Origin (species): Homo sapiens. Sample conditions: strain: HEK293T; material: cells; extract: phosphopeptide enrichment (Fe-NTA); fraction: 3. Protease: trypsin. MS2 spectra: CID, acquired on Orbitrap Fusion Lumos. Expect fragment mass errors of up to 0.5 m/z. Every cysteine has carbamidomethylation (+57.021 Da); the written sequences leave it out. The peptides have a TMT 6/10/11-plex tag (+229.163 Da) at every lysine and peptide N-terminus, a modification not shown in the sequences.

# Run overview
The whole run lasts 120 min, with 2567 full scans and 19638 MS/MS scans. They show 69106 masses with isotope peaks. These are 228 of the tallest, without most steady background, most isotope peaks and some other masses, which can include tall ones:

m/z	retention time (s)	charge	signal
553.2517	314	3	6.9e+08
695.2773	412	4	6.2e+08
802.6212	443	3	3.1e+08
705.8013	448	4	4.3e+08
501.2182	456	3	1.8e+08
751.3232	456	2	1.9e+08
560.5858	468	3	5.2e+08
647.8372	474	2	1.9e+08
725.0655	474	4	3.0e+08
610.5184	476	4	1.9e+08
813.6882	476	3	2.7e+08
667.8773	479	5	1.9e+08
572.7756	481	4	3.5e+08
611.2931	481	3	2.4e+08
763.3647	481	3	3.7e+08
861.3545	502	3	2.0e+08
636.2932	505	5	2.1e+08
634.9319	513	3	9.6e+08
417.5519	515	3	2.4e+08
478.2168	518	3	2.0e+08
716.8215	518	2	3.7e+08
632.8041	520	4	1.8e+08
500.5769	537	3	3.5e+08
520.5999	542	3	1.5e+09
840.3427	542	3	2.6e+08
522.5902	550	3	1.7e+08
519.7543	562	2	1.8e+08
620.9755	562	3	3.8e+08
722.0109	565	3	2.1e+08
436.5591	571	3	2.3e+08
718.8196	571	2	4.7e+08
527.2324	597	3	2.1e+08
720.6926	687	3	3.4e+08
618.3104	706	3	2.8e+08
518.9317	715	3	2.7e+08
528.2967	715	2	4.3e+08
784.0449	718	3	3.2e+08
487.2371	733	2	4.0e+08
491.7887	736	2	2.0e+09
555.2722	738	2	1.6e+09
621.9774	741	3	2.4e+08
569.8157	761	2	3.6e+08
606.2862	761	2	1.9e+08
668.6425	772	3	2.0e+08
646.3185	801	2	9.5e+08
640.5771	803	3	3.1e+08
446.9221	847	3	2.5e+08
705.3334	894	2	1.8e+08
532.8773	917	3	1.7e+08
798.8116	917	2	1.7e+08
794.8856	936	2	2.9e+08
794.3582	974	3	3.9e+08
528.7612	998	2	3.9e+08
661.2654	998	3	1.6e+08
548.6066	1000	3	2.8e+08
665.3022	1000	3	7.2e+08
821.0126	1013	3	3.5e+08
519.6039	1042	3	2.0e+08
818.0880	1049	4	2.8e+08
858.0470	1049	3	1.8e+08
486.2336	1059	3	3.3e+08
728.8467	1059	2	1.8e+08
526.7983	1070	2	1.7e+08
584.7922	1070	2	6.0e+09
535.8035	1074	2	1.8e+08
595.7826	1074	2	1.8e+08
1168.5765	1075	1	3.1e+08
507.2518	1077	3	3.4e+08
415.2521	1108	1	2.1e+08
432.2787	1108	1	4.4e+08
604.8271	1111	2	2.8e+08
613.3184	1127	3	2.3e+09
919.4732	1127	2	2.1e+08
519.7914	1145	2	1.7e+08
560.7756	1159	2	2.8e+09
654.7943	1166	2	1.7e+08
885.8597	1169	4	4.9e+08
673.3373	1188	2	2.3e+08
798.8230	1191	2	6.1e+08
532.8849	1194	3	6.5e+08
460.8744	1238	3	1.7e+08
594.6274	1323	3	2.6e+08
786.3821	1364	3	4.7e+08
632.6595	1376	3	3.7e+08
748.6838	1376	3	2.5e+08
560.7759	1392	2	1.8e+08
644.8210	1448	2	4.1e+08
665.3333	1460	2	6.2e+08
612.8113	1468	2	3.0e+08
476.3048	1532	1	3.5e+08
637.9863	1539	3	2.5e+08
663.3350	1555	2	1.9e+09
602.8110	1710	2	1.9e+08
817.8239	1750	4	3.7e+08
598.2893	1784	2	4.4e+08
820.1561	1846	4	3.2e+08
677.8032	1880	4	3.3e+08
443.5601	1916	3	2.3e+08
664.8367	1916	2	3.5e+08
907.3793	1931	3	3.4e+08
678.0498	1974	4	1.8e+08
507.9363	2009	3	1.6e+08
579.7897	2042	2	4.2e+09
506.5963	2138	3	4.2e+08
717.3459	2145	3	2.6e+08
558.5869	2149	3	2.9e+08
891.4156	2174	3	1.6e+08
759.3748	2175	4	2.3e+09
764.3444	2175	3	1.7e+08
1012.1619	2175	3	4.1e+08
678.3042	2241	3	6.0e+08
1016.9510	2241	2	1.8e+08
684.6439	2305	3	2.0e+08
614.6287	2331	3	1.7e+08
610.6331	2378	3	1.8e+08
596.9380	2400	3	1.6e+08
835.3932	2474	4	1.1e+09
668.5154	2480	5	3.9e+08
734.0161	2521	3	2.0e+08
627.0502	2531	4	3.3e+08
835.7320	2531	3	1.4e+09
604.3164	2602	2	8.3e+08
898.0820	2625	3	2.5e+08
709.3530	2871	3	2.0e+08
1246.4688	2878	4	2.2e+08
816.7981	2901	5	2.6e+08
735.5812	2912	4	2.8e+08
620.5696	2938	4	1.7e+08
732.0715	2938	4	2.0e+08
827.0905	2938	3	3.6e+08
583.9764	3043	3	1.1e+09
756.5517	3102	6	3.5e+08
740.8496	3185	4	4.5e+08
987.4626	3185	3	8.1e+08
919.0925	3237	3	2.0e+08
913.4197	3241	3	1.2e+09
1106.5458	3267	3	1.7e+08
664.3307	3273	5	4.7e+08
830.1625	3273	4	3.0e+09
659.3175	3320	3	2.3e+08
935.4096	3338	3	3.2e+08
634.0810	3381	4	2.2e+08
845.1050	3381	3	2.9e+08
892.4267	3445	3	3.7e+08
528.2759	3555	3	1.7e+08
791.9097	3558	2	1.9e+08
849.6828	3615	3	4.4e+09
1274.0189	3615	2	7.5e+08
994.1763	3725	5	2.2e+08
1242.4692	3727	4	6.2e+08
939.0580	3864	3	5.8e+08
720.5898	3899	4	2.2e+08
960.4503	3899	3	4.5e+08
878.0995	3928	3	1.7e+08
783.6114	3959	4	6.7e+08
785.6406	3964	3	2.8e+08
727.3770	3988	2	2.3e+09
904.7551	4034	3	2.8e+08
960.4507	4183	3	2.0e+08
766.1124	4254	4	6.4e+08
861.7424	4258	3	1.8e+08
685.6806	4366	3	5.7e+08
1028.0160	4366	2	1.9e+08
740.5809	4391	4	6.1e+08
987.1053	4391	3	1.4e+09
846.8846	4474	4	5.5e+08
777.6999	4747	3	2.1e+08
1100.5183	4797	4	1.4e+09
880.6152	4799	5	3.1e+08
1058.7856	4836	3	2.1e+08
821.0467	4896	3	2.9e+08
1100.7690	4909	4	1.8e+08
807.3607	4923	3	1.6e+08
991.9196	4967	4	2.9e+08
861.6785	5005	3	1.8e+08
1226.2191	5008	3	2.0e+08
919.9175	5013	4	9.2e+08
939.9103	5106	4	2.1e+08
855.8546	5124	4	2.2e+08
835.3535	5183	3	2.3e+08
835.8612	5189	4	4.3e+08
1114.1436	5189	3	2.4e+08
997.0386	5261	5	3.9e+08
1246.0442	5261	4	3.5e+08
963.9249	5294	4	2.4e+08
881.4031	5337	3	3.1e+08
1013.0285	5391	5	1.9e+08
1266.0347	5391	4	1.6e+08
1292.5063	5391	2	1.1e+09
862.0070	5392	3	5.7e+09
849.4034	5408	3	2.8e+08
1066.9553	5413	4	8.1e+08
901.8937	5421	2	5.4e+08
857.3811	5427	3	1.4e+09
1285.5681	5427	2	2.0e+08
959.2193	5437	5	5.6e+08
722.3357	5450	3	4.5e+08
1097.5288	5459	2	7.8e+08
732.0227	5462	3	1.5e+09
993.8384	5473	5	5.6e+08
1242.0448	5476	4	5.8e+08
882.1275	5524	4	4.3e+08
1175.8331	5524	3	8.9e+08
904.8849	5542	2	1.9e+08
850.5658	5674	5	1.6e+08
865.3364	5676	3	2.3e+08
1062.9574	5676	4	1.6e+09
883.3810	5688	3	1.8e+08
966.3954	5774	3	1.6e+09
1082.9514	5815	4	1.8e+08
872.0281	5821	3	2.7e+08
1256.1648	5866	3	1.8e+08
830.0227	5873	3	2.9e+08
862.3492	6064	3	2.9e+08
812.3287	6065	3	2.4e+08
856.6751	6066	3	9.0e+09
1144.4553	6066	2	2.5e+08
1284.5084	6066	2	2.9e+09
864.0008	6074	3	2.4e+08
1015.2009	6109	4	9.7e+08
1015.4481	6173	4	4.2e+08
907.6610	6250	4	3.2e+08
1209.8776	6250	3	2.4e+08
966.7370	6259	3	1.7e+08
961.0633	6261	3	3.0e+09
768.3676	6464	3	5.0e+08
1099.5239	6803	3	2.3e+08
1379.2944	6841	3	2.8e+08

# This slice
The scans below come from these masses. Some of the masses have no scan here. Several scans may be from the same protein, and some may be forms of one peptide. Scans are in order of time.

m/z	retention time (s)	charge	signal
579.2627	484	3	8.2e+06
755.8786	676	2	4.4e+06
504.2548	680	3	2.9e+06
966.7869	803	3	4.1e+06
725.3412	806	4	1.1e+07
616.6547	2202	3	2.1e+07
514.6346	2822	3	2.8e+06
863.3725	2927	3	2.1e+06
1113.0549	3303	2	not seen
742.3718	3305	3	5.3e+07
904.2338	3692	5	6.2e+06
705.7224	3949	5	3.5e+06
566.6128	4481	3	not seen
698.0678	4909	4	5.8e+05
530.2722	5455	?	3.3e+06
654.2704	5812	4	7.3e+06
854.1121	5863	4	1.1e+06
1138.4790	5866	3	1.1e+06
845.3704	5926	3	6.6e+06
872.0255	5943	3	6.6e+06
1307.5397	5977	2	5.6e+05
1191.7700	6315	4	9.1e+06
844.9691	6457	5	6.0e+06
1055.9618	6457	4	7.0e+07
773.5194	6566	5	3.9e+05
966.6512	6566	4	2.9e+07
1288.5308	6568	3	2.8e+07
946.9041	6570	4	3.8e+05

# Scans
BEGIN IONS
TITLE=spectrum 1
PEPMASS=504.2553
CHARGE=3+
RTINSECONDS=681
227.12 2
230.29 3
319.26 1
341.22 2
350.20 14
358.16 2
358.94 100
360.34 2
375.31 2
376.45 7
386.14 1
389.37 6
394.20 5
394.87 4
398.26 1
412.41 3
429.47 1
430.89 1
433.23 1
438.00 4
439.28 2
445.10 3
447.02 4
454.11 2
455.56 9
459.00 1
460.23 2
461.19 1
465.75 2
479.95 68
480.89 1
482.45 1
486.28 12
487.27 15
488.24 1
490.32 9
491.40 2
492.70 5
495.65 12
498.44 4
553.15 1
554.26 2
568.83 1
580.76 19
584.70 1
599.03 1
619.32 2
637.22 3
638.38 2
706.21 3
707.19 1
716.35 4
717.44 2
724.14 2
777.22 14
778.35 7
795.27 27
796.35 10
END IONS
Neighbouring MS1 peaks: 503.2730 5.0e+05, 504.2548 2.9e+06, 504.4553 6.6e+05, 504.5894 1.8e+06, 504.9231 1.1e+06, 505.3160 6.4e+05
Interpreted peaks:
mz,ion
358.94,y4(2+)
479.95,a2
795.27,b5
350.20,y4-17(2+) or y4-18(2+)
777.22,b5-18
796.35,b5 iso1
490.32,y2
376.45,y1
778.35,b5-18 iso1
394.20,y5(2+)
716.35,y4
498.44,precursor-18(3+)
637.22,b3
717.44,y4 iso1
491.40,y2 iso1
Peptide call: T[Phospho]PESAPENK [99%]
Protein: Msx2-interacting protein (SPEN, Q96T58)

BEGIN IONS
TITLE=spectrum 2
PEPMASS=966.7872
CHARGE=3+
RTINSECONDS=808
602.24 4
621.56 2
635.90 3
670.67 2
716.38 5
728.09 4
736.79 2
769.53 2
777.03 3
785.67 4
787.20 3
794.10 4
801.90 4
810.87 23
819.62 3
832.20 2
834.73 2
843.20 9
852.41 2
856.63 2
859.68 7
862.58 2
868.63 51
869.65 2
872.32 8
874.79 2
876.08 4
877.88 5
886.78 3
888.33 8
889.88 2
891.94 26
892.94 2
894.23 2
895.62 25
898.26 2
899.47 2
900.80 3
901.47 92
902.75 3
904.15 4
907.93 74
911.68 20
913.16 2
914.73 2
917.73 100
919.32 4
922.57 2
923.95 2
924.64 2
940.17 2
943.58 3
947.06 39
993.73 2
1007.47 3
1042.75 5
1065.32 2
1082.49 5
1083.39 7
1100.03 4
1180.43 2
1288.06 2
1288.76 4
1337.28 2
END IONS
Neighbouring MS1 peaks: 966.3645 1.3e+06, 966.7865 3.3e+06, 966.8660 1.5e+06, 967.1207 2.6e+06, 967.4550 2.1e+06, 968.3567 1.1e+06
Interpreted peaks:
mz,ion
868.63,y11(2+)
810.87,b10-98(2+) or y10-18(2+)
888.33,y12-98(2+)
1082.49,y8-98
716.38,y4
1100.03,y15-98(2+)
602.24,b3
1007.47,b13-98(2+)
Peptide call: QEDT[Phospho]ENHPKTPES[Phospho]APENK [95%]
Protein: Msx2-interacting protein (SPEN, Q96T58)

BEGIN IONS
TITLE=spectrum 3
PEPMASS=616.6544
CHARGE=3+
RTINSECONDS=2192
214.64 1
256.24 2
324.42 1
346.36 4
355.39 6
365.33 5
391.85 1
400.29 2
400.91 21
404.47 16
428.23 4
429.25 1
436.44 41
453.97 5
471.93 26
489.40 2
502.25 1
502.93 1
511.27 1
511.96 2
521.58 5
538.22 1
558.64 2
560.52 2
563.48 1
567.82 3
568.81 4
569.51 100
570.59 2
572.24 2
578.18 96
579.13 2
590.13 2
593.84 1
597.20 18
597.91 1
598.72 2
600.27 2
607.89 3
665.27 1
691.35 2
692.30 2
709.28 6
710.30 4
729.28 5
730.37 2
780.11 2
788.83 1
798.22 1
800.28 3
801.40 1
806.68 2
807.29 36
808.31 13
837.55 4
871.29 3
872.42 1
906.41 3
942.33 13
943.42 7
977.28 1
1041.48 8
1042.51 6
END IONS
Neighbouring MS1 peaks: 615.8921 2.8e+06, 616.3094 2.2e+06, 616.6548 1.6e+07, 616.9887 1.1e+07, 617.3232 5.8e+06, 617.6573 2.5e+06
Interpreted peaks:
mz,ion
569.51,b9(2+)
436.44,b6(2+)
807.29,y6
471.93,b7(2+)
400.91,b5(2+)
404.47,y6(2+) or y7-98(2+)
808.31,y6 iso1
942.33,b7
1041.48,b8
943.42,b7 iso1
1042.51,b8 iso1
709.28,y6-98
729.28,b4
428.23,y3
837.55,b13(2+)
871.29,b6
800.28,b5
906.41,y7
489.40,y8(2+)
730.37,b4 iso1
572.24,a3
256.24,y4-98(2+)
600.27,b3
872.42,b6 iso1
429.25,y3 iso1
801.40,b5 iso1
Peptide call: ELQEAAAVPTT[Phospho]PRR [80%] or ELQEAAAVPT[Phospho]TPRR [15%]
Localization is not certain.
Protein: Msx2-interacting protein (SPEN, Q96T58)

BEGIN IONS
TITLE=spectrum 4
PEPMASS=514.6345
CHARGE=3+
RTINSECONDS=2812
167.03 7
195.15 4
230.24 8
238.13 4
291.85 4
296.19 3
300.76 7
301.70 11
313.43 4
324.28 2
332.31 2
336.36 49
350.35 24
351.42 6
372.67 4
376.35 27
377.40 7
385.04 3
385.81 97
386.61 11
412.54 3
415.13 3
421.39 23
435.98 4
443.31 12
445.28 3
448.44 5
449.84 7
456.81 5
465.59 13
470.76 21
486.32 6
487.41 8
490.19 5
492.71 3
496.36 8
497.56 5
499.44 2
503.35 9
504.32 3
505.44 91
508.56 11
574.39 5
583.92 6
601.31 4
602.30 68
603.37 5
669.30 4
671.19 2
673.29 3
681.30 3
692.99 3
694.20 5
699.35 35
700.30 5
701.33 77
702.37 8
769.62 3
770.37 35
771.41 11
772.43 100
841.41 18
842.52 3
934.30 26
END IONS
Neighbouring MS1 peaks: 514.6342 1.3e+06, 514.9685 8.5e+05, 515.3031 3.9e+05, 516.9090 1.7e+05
Interpreted peaks:
mz,ion
772.43,b6
385.81,y5(2+)
505.44,y2
701.33,b5
602.30,y3 or b4
336.36,y4(2+)
770.37,y5
376.35,y1
421.39,y6(2+)
470.76,y7(2+) or b8(2+)
841.41,y6
771.41,y5 iso1
301.70,y3(2+) or b4(2+)
508.56,precursor-18(3+)
503.35,b3
487.41,y2-18
702.37,b5 iso1
377.40,y1 iso1
842.52,y6 iso1
504.32,b3 iso1
Peptide call: ESGVVAVS[Dehydrated]PEK [85%]
Protein: Msx2-interacting protein (SPEN, Q96T58)

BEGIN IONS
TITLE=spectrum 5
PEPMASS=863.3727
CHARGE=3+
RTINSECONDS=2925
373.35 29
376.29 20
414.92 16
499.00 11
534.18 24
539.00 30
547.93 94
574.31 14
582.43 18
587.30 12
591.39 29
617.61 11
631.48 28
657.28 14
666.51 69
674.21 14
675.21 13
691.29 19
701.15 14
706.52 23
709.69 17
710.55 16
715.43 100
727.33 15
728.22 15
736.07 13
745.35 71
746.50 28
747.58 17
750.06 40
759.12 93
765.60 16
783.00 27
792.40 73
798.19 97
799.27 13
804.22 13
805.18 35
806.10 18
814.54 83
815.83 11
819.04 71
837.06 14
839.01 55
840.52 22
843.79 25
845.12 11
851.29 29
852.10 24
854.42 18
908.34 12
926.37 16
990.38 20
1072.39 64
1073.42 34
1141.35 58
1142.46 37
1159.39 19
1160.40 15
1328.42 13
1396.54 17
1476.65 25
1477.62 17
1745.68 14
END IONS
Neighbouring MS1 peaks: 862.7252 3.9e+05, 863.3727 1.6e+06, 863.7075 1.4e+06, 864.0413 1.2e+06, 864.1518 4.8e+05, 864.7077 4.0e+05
Interpreted peaks:
mz,ion
715.43,y11(2+)
547.93,y8(2+)
759.12,y12(2+)
745.35,y5
819.04,y14-98(2+)
666.51,y11-98(2+) or y10(2+)
1072.39,b8
1073.42,b8 iso1
373.35,y5(2+)
631.48,y9(2+) or y4-17
746.50,y5 iso1
783.00,b14-98(2+)
1476.65,b12-18
534.18,y3
706.52,y11-18(2+)
990.38,y17(2+)
376.29,y1
1159.39,b9
854.42,b6
582.43,b4-98 or y9-98(2+)
1477.62,b12-18 iso1
1396.54,b12-98
414.92,y6-98(2+)
926.37,y6
727.33,y5-18
1160.40,b9 iso1
1745.68,b15-98
Peptide call: S[Phospho]PDASSAFSPAS[Phospho]PAT[Phospho]PNGTK [45%] or S[Phospho]PDASSAFS[Phospho]PASPAT[Phospho]PNGTK [20%] or SPDAS[Phospho]SAFSPAS[Phospho]PAT[Phospho]PNGTK [10%] or SPDASS[Phospho]AFSPAS[Phospho]PAT[Phospho]PNGTK [5%]
Localization is not certain.
Protein: mRNA export factor GLE1 (GLE1, Q53GS7)

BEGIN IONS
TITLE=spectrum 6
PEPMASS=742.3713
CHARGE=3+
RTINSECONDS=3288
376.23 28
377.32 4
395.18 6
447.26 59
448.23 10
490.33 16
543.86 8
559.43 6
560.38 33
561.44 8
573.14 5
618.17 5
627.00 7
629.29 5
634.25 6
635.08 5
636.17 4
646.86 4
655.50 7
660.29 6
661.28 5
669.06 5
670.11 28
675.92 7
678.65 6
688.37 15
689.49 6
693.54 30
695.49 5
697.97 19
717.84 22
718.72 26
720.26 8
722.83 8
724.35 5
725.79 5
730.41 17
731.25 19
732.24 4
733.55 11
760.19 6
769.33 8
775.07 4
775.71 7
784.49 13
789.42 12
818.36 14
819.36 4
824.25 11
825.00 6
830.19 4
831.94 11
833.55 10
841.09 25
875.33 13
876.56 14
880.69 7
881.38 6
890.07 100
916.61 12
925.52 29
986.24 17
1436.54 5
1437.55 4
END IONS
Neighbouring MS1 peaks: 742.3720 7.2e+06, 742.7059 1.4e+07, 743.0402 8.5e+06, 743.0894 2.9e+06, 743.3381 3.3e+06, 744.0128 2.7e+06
Interpreted peaks:
mz,ion
890.07,b15(2+)
447.26,y2
560.38,y3
925.52,b16(2+)
376.23,y1
670.11,b12-98(2+)
718.72,b12(2+)
841.09,b15-98(2+)
731.25,b5
688.37,y4
818.36,b6
876.56,y15(2+) or b16-98(2+)
875.33,b7
784.49,b14-98(2+)
916.61,b16-18(2+)
789.42,y5
824.25,b14-18(2+)
833.55,b14(2+)
448.23,y2 iso1
543.86,y8(2+)
561.44,y3 iso1
769.33,b13(2+)
720.26,b13-98(2+)
655.50,y11-98(2+)
675.92,y10(2+)
627.00,y10-98(2+)
634.25,b11-98(2+)
689.49,y4 iso1
395.18,y5(2+)
660.29,b4
573.14,b3
1436.54,b12
819.36,b6 iso1
732.24,b5 iso1
377.32,y1 iso1
1437.55,b12 iso1
Peptide call: EDVSASGPS[Phospho]PEATQLAK [99%]
Protein: Msx2-interacting protein (SPEN, Q96T58)

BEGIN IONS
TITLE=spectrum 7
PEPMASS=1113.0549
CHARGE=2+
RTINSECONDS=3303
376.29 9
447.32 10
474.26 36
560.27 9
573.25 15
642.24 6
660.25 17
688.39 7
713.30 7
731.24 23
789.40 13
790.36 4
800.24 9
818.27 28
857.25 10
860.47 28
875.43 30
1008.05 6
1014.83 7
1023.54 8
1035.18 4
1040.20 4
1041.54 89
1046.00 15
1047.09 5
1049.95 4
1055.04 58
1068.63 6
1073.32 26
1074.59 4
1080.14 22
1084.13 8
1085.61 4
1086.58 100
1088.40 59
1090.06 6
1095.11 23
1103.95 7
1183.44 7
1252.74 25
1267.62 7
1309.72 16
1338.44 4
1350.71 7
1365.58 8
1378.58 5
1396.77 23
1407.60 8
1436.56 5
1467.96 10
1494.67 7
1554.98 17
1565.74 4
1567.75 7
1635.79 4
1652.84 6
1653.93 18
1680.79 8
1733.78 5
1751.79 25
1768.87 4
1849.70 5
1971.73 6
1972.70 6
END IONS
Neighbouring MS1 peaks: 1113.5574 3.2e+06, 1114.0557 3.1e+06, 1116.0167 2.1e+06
Same neutral mass as scan 6, in a different charge state and at about the same time. Shared peaks include scan 6's b6, b7, b12, y1, y2, y3, y4 and y5.
Interpreted peaks:
mz,ion
1086.58,y8
1041.54,b9-98
474.26,b2
875.43,b7
818.27,b6
860.47,y6
1252.74,y10-98
1751.79,y15 or b16-98
731.24,b5
1396.77,y12-98
1653.93,y15-98
660.25,b4
1309.72,y11-98
573.25,b3
789.40,y5
857.25,b7-18
447.32,y2
376.29,y1
800.24,b6-18
560.27,y3
1365.58,b11
1680.79,b15-98
1407.60,y11
1567.75,b14-98
713.30,b5-18
688.39,y4
1103.95,precursor-18(2+)
1350.71,y10
1494.67,y12
1267.62,b11-98
642.24,b4-18
1652.84,y14
1068.63,y8-18
1436.56,b12
1849.70,b16
1733.78,y15-18
1338.44,b12-98
1635.79,y14-17
1565.74,y13
1768.87,y16-98
Peptide call: EDVSASGPS[Phospho]PEATQLAK [99%]
Protein: Msx2-interacting protein (SPEN, Q96T58)

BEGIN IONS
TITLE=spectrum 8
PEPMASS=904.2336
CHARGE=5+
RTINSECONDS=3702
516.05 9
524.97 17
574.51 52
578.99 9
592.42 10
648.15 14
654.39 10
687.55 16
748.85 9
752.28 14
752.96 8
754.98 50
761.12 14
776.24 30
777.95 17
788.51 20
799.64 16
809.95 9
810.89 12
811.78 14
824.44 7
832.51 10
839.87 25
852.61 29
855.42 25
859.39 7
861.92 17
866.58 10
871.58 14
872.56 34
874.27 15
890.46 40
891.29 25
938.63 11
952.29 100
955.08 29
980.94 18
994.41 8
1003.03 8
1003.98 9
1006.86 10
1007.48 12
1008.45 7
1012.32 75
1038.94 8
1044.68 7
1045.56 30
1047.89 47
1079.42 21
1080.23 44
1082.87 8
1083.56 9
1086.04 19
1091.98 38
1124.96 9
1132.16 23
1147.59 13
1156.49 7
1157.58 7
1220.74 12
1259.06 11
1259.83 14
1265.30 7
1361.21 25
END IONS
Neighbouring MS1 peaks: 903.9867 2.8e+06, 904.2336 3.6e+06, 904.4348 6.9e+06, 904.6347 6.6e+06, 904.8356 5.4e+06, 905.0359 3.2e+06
Interpreted peaks:
mz,ion
952.29,b16(2+)
1012.32,y16(2+)
574.51,b9(2+)
754.98,y19(3+)
1047.89,y17(2+)
890.46,y14(2+)
1091.98,y28(3+)
872.56,y22(3+)
955.08,y15(2+)
852.61,b14(2+)
788.51,b13(2+)
861.92,y13(2+)
524.97,b8(2+)
687.55,b11(2+)
761.12,y11(2+)
1147.59,b9
1259.06,y22-98(2+)
578.99,y8(2+)
1157.58,y30(3+)
859.39,y5
824.44,b6
1156.49,y8
Peptide call: VVAPVESHVPESN[Deamidated]QAQGES[Phospho]PAANEGTTVQHPEAPQEEK [45%] or VVAPVESHVPESNQAQGES[Phospho]PAAN[Deamidated]EGTTVQHPEAPQEEK [35%]
Protein: Msx2-interacting protein (SPEN, Q96T58), if the peptide is right

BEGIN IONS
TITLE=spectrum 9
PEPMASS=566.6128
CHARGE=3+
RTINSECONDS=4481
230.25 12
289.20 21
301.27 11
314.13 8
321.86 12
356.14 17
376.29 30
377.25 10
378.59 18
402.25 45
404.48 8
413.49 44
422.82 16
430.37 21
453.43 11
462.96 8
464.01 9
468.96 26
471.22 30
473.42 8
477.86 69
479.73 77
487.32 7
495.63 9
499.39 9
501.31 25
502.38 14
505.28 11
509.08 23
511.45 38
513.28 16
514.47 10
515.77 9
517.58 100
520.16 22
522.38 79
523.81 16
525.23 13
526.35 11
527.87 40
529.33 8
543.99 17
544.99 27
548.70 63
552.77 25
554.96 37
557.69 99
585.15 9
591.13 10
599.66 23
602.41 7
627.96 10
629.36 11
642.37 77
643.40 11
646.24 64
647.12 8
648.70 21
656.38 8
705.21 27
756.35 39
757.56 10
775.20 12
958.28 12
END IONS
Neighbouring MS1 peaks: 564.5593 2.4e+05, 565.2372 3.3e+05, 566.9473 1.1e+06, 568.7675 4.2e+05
Interpreted peaks:
mz,ion
479.73,y8-98(2+)
642.37,b4
477.86,b7-98(2+)
646.24,y5
402.25,y3 or a2
413.49,b6-98(2+)
756.35,b5
705.21,b10(2+)
501.31,a3
599.66,b9-98(2+)
289.20,y2
430.37,b2
648.70,b9(2+)
513.28,y4-18
422.82,y7-98(2+)
775.20,y6
629.36,y11-98(2+) or y5-17
643.40,b4 iso1
585.15,y9(2+)
656.38,b10-98(2+)
529.33,b3
647.12,y5 iso1
Peptide call: LSVLNS[Phospho]EDELNR [99%]
Protein: Msx2-interacting protein (SPEN, Q96T58)

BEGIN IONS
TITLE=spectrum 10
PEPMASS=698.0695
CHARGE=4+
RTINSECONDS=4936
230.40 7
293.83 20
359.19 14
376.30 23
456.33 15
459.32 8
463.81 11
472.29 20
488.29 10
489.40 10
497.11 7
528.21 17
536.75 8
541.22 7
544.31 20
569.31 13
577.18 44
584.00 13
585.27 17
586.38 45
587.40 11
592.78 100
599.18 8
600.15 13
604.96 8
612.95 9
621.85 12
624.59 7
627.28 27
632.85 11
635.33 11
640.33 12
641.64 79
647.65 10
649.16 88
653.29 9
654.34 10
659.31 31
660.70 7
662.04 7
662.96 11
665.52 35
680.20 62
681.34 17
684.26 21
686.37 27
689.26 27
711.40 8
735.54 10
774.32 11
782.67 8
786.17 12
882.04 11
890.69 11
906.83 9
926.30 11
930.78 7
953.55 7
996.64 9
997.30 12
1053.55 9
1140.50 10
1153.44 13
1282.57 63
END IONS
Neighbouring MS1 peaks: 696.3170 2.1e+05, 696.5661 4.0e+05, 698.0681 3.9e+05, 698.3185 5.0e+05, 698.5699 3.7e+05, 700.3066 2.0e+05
Interpreted peaks:
mz,ion
586.38,y3
376.30,y1
684.26,b5
293.83,y3(2+)
472.29,y2-17
456.33,y6(2+)
359.19,y1-17
569.31,y3-17
621.85,y9(2+)
997.30,b17-98(2+) or b8-98
587.40,y3 iso1
774.32,b12(2+)
489.40,y2
1053.55,y16(2+) or b18-98(2+)
459.32,b3
782.67,b13-98(2+)
660.70,b10(2+)
230.40,b3(2+)
930.78,b15-18(2+)
Peptide call: ASAPQS[Phospho]DEGS[Phospho]DIDSEPDLPLK [75%] or ASAPQSDEGS[Phospho]DIDS[Phospho]EPDLPLK [10%]
Localization is not certain.
Protein: Paired box protein Pax-3 (PAX3, P23760), if the peptide is right

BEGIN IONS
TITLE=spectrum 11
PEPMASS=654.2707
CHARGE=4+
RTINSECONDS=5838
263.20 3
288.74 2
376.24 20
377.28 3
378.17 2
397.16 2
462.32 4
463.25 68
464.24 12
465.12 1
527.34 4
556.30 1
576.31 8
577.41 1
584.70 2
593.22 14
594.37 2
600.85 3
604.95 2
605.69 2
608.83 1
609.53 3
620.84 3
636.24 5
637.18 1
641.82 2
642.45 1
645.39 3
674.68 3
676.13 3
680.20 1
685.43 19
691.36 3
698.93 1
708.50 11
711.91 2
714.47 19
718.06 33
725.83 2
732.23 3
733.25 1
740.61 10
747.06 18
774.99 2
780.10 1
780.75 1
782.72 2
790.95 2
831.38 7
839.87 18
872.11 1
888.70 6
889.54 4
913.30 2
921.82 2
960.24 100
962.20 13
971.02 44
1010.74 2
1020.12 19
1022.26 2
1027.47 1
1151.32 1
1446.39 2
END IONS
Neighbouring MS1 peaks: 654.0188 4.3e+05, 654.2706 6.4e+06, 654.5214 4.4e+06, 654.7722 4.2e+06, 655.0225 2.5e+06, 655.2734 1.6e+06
Interpreted peaks:
mz,ion
463.25,y2
971.02,b14-98(2+)
376.24,y1
1020.12,b14(2+)
839.87,b12-98(2+)
593.22,b3
962.20,b13(2+)
464.24,y2 iso1
708.50,b9-18(2+)
576.31,y3
831.38,b11(2+)
674.68,y9(2+)
377.28,y1 iso1
732.23,y10(2+)
691.36,y4
584.70,b8-98(2+)
288.74,y3(2+)
725.83,b10-98(2+)
397.16,b1
594.37,b3 iso1
577.41,y3 iso1
Peptide call: S[Phospho]PVFS[Phospho]DEDS[Phospho]DLDFDISK [98%]
Protein: U3 small nucleolar ribonucleoprotein protein MPP10 (MPHOSPH10, O00566)

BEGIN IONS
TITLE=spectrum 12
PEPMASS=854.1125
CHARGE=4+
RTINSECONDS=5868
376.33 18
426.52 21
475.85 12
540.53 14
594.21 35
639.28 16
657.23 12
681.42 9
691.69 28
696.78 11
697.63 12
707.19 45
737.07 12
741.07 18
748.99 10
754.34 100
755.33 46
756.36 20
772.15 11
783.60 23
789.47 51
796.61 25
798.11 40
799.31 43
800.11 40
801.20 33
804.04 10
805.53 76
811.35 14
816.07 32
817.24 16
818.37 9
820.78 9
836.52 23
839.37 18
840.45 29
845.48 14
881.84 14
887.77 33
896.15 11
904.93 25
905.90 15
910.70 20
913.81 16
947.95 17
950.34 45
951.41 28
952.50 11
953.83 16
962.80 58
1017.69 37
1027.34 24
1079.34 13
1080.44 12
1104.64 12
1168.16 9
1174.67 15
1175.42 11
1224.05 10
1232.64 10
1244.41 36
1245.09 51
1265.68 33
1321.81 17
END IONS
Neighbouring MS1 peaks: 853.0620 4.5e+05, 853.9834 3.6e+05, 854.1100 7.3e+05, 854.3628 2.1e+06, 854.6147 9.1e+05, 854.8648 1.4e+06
Interpreted peaks:
mz,ion
754.34,b4
962.80,y14(2+)
755.33,b4 iso1
950.34,b6
799.31,y12-98(2+)
798.11,y11(2+)
1244.41,y8
951.41,b6 iso1
904.93,y13(2+)
1027.34,y15(2+)
910.70,b13(2+)
376.33,y1
639.28,b3
1079.34,b7
657.23,y3
772.15,y4
1232.64,y18(2+)
748.99,y11-98(2+)
1168.16,y17(2+)
Peptide call: DFFDPVES[Phospho]DEDITNVHDDELDS[Phospho]NK [95%]
Protein: U3 small nucleolar ribonucleoprotein protein MPP10 (MPHOSPH10, O00566)

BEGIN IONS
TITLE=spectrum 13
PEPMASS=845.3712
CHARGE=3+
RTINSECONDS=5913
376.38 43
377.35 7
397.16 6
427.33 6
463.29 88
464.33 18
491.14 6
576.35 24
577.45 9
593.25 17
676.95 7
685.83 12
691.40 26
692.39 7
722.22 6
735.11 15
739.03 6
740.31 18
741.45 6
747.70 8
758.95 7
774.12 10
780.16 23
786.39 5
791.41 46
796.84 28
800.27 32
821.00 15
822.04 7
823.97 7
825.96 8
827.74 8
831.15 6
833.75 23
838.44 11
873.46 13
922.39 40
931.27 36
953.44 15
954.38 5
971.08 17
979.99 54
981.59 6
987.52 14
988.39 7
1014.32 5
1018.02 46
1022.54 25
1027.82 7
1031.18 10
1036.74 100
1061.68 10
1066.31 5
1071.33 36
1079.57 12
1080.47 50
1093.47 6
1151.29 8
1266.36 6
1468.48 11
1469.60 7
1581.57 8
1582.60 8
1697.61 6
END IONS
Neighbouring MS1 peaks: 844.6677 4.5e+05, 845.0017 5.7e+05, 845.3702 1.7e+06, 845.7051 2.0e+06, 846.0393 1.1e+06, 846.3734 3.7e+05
Against scan 11, the neutral mass is about 79.96 Da lighter. Recurring here: that scan's b1, b3, y1, y2, y3 and y4. Shifted by that mass, divided by the ion's charge: scan 11's b11(2+) to 791.41, b13(2+) to 922.39, b14(2+) to 979.99.
Interpreted peaks:
mz,ion
1036.74,b15(2+)
463.29,y2
979.99,b14(2+)
791.41,b11(2+)
376.38,y1
922.39,b13(2+)
931.27,b14-98(2+)
1071.33,b16-18(2+) or b16-17(2+)
800.27,b12-98(2+)
691.40,y4
576.35,y3
464.33,y2 iso1
740.31,b4
971.08,b14-18(2+) or y14(2+)
593.25,b3
735.11,b10(2+)
953.44,y6
987.52,b15-98(2+)
873.46,b13-98(2+)
685.83,b10-98(2+)
838.44,y5
1468.48,b10
1031.18,b16-98(2+)
577.45,y3 iso1
1582.60,b11 iso1
1581.57,b11
1151.29,b7
1469.60,b10 iso1
377.35,y1 iso1
1266.36,b8
741.45,b4 iso1
397.16,b1
954.38,y6 iso1
Peptide call: S[Phospho]PVFS[Phospho]DEDSDLDFDISK [80%] or S[Phospho]PVFSDEDS[Phospho]DLDFDISK [20%]
Localization is not certain.
Protein: U3 small nucleolar ribonucleoprotein protein MPP10 (MPHOSPH10, O00566)

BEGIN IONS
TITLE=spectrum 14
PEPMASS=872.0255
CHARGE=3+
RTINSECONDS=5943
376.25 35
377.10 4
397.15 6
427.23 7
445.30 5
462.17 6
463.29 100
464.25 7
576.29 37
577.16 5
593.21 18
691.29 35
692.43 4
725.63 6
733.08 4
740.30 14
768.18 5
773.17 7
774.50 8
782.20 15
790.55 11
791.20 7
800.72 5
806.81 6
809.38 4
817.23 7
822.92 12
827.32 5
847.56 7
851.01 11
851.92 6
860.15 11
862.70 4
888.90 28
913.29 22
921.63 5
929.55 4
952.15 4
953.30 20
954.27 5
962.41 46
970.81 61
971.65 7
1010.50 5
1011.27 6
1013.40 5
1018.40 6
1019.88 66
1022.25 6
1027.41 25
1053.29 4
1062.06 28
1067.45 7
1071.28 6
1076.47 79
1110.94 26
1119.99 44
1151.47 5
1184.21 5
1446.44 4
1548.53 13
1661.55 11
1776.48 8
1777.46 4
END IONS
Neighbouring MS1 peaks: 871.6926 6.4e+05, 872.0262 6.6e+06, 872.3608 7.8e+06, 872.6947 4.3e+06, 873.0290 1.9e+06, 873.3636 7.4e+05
The same neutral mass as scan 11, at another charge, but 2 min later. Recurring here: that scan's b1, b3, b13(2+), b14(2+), y1, y2, y3 and y4.
Interpreted peaks:
mz,ion
463.29,y2
1076.47,b15(2+)
1019.88,b14(2+)
970.81,b14-98(2+)
962.41,b13(2+)
1119.99,b16(2+)
576.29,y3
376.25,y1
691.29,y4
888.90,b12(2+) or y13-98(2+)
1110.94,b16-18(2+)
1027.41,b15-98(2+)
913.29,b13-98(2+)
953.30,b13-18(2+) or y6
593.21,b3
782.20,b11-98(2+)
740.30,b4
1548.53,b10
1661.55,b11
1776.48,b12
464.25,y2 iso1
1067.45,b15-18(2+)
1022.25,b6
397.15,b1
725.63,b10-98(2+)
1151.47,b7
577.16,y3 iso1
445.30,y2-18
692.43,y4 iso1
377.10,y1 iso1
1777.46,b12 iso1
809.38,b5-98
1053.29,b7-98
Peptide call: S[Phospho]PVFS[Phospho]DEDS[Phospho]DLDFDISK [98%]
Protein: U3 small nucleolar ribonucleoprotein protein MPP10 (MPHOSPH10, O00566)

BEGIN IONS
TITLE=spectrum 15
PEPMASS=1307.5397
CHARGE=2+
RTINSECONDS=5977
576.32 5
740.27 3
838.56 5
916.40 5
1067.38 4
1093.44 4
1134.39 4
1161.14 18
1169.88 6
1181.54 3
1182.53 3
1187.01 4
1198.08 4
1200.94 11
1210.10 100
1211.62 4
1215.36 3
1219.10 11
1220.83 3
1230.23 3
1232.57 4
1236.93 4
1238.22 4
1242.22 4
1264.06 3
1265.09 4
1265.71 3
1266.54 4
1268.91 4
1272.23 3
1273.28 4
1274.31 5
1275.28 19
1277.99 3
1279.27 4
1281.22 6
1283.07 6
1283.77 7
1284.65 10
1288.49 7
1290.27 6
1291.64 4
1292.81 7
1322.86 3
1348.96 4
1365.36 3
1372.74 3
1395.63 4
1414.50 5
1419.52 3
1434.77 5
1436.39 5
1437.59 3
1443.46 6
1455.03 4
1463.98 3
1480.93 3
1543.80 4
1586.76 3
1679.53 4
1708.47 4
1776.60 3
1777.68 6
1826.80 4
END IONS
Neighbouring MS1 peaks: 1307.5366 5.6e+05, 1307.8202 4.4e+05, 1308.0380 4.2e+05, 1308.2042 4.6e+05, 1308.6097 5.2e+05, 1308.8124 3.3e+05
Interpreted peaks:
mz,ion
838.56,y5
1266.54,b8
1776.60,b12
1181.54,y8
740.27,b4
Peptide call: S[Phospho]PVFS[Phospho]DEDS[Phospho]DLDFDISK [35%]
Protein: U3 small nucleolar ribonucleoprotein protein MPP10 (MPHOSPH10, O00566), if the peptide is right

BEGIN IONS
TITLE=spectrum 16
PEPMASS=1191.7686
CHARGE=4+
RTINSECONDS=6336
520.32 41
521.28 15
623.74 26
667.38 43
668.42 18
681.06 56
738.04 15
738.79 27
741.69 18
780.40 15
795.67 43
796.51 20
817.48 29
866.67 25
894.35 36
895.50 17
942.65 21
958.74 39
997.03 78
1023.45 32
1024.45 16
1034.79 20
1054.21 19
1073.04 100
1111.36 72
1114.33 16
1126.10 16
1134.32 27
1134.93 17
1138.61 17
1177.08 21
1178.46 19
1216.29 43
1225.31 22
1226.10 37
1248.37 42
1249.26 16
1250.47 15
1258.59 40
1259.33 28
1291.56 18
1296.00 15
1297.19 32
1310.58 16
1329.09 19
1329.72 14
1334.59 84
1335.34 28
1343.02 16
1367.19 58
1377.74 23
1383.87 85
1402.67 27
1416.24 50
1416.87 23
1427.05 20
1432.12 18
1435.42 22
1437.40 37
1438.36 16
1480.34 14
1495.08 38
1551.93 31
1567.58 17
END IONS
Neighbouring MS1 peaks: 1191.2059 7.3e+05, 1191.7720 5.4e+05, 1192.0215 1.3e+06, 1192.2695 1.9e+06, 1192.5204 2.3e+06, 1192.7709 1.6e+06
Interpreted peaks:
mz,ion
1111.36,b14(2+)
681.06,b7(2+)
795.67,b9(2+)
1216.29,y19(2+)
667.38,y4
520.32,y3
894.35,y7
1023.45,y8
1225.31,b16(2+)
1329.09,b29(3+)
668.42,y4 iso1
1138.61,y9
895.50,y7 iso1
1024.45,y8 iso1
780.40,y5
738.04,b8(2+)
521.28,y3 iso1
Peptide call: EEERKDDNDEEEEDIDFFEDIDS[Phospho]DEDEGGLFGSK [90%]
Protein: U3 small nucleolar ribonucleoprotein protein MPP10 (MPHOSPH10, O00566)

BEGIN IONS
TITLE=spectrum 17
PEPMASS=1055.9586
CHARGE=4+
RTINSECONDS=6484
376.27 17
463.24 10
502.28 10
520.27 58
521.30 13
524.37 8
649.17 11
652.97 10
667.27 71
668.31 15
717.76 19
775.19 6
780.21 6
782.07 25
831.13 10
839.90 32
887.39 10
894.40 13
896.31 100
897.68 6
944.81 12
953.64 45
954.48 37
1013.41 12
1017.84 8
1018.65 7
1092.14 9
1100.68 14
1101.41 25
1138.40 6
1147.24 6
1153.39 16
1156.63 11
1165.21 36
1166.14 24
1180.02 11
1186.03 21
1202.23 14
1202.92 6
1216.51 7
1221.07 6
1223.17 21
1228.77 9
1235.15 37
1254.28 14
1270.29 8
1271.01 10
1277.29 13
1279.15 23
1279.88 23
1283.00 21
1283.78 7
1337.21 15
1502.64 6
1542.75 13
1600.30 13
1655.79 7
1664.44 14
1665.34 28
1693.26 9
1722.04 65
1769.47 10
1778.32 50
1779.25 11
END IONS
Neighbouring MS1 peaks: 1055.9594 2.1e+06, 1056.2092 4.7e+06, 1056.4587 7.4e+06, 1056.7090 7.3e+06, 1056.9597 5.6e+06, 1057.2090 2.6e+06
Relative to scan 16, this peptide measures about 543.24 Da lighter. Shared peaks include scan 16's y3, y4, y5, y7, y9 and y19(2+). Shifted by that mass, divided by the ion's charge: scan 16's b16(2+) to 953.64 (b12(2+) here).
Interpreted peaks:
mz,ion
896.31,b11(2+)
667.27,y4
520.27,y3
953.64,b12(2+)
1165.21,b15(2+)
782.07,b9(2+)
1279.15,b17(2+)
717.76,b8(2+)
376.27,y1
668.31,y4 iso1
1664.44,b23(2+) or y13
1100.68,b14(2+)
894.40,y7
521.30,y3 iso1
463.24,y2
652.97,b7(2+)
502.28,y3-18
1270.29,b17-18(2+)
1216.51,y19(2+)
775.19,y12(2+)
1138.40,y9
897.68,y15-98(2+)
780.21,y5
Peptide call: KDDNDEEEEDIDFFEDIDS[Phospho]DEDEGGLFGSK [99%]
Protein: U3 small nucleolar ribonucleoprotein protein MPP10 (MPHOSPH10, O00566)

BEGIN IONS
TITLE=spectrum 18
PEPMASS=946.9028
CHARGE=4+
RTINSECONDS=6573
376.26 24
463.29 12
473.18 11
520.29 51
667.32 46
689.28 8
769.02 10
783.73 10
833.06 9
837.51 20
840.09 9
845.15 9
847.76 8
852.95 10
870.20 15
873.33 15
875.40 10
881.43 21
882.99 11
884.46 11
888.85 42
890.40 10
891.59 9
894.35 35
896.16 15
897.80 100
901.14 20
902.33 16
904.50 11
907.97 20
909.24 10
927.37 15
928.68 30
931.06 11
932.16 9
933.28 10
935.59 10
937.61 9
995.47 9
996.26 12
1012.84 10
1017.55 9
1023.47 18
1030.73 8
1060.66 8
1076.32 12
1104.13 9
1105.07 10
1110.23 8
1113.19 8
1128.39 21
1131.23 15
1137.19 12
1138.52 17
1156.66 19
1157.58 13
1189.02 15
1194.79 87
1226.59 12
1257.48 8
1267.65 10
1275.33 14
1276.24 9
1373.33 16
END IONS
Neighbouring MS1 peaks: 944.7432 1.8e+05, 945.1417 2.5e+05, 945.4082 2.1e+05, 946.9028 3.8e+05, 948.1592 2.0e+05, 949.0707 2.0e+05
Interpreted peaks:
mz,ion
520.29,y3
667.32,y4
894.35,y7
376.26,y1
837.51,y6
1023.47,y8
1138.52,y9
463.29,y2
1076.32,b7
1267.65,y10
689.28,b4
Peptide call: DDNDEEEEDIDFFEDIDSDEDEGGLFGSK as its M+1 isotope [85%]
Protein: U3 small nucleolar ribonucleoprotein protein MPP10 (MPHOSPH10, O00566)

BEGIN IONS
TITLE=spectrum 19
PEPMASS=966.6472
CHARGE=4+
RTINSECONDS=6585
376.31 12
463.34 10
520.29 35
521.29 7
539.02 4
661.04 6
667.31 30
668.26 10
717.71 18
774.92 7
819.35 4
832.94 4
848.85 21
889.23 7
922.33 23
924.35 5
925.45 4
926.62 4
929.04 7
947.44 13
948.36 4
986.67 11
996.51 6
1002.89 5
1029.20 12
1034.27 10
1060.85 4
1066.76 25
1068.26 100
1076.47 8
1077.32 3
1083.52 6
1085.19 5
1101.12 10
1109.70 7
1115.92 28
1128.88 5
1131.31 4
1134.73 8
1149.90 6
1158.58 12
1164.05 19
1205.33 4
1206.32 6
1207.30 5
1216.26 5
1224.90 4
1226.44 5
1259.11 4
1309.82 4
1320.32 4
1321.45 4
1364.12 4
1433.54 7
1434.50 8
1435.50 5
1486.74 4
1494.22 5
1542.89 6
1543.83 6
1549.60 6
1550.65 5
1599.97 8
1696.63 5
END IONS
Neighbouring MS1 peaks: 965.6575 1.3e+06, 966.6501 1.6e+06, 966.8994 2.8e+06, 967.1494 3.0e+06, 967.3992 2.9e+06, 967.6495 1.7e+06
Against scan 17, the neutral mass is about 357.25 Da lighter. Recurring here: scan 17's y1, y2, y3, y4 and y19(2+). Shifted by that mass, divided by the ion's charge: that scan's b15(2+) to 986.67 (b14(2+) here).
Interpreted peaks:
mz,ion
520.29,y3
667.31,y4
947.44,b6
376.31,y1
1158.58,y18(2+)
986.67,b14(2+)
463.34,y2
668.26,y4 iso1
1076.47,b7
1109.70,y18-98(2+)
1433.54,b10
521.29,y3 iso1
1549.60,y12
1216.26,y19(2+)
1085.19,y17(2+)
1550.65,y12 iso1
832.94,y13(2+)
948.36,b6 iso1
1077.32,b7 iso1
Peptide call: DDNDEEEEDIDFFEDIDS[Phospho]DEDEGGLFGSK [99%]
Protein: U3 small nucleolar ribonucleoprotein protein MPP10 (MPHOSPH10, O00566)

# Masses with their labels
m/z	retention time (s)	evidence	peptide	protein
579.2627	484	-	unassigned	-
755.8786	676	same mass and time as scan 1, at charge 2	T[Phospho]PESAPENK	SPEN
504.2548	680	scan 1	T[Phospho]PESAPENK	SPEN
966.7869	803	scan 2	QEDT[Phospho]ENHPKTPES[Phospho]APENK	SPEN
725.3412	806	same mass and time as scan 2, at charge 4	QEDT[Phospho]ENHPKTPES[Phospho]APENK	SPEN
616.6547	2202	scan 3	ELQEAAAVPTT[Phospho]PRR (site uncertain)	SPEN
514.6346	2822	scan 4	ESGVVAVS[Dehydrated]PEK	SPEN
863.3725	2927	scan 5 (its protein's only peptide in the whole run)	S[Phospho]PDASSAFSPAS[Phospho]PAT[Phospho]PNGTK (site uncertain)	GLE1 (rests on one peptide)
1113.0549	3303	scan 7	EDVSASGPS[Phospho]PEATQLAK	SPEN
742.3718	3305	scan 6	EDVSASGPS[Phospho]PEATQLAK	SPEN
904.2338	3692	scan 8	VVAPVESHVPESN[Deamidated]QAQGES[Phospho]PAANEGTTVQHPEAPQEEK (only a guess)	SPEN, if the peptide is right
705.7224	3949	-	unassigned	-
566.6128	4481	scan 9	LSVLNS[Phospho]EDELNR	SPEN
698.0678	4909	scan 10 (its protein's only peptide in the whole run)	ASAPQS[Phospho]DEGS[Phospho]DIDSEPDLPLK (uncertain)	PAX3, if the peptide is right (rests on one peptide)
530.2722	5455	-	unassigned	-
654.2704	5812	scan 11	S[Phospho]PVFS[Phospho]DEDS[Phospho]DLDFDISK	MPHOSPH10
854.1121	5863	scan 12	DFFDPVES[Phospho]DEDITNVHDDELDS[Phospho]NK	MPHOSPH10
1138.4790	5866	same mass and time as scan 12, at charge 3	DFFDPVES[Phospho]DEDITNVHDDELDS[Phospho]NK	MPHOSPH10
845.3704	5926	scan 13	S[Phospho]PVFS[Phospho]DEDSDLDFDISK (site uncertain)	MPHOSPH10
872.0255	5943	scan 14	S[Phospho]PVFS[Phospho]DEDS[Phospho]DLDFDISK	MPHOSPH10
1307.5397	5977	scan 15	S[Phospho]PVFS[Phospho]DEDS[Phospho]DLDFDISK (only a guess)	MPHOSPH10, if the peptide is right
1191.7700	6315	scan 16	EEERKDDNDEEEEDIDFFEDIDS[Phospho]DEDEGGLFGSK	MPHOSPH10
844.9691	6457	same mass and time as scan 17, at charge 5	KDDNDEEEEDIDFFEDIDS[Phospho]DEDEGGLFGSK	MPHOSPH10
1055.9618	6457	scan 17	KDDNDEEEEDIDFFEDIDS[Phospho]DEDEGGLFGSK	MPHOSPH10
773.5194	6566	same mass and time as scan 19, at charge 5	DDNDEEEEDIDFFEDIDS[Phospho]DEDEGGLFGSK	MPHOSPH10
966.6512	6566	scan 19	DDNDEEEEDIDFFEDIDS[Phospho]DEDEGGLFGSK	MPHOSPH10
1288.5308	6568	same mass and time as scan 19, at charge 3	DDNDEEEEDIDFFEDIDS[Phospho]DEDEGGLFGSK	MPHOSPH10
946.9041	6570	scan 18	DDNDEEEEDIDFFEDIDSDEDEGGLFGSK as its M+1 isotope	MPHOSPH10

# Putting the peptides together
- Scans 1, 2, 3, 4, 6, 7 and 9: 6 peptides of Msx2-interacting protein (SPEN, Q96T58). These scans cover residues 1328-1339, 1610-1627, 1937-1950, 2113-2123 and 2151-2167 of its 3664 residues. Scan 8 may belong here too.
- Scans 11, 12, 13, 14, 16, 17, 18 and 19: 5 peptides of U3 small nucleolar ribonucleoprotein protein MPP10 (MPHOSPH10, O00566). These scans cover residues 163-179, 220-253 and 268-291 of its 681 residues. Scan 15 may belong here too.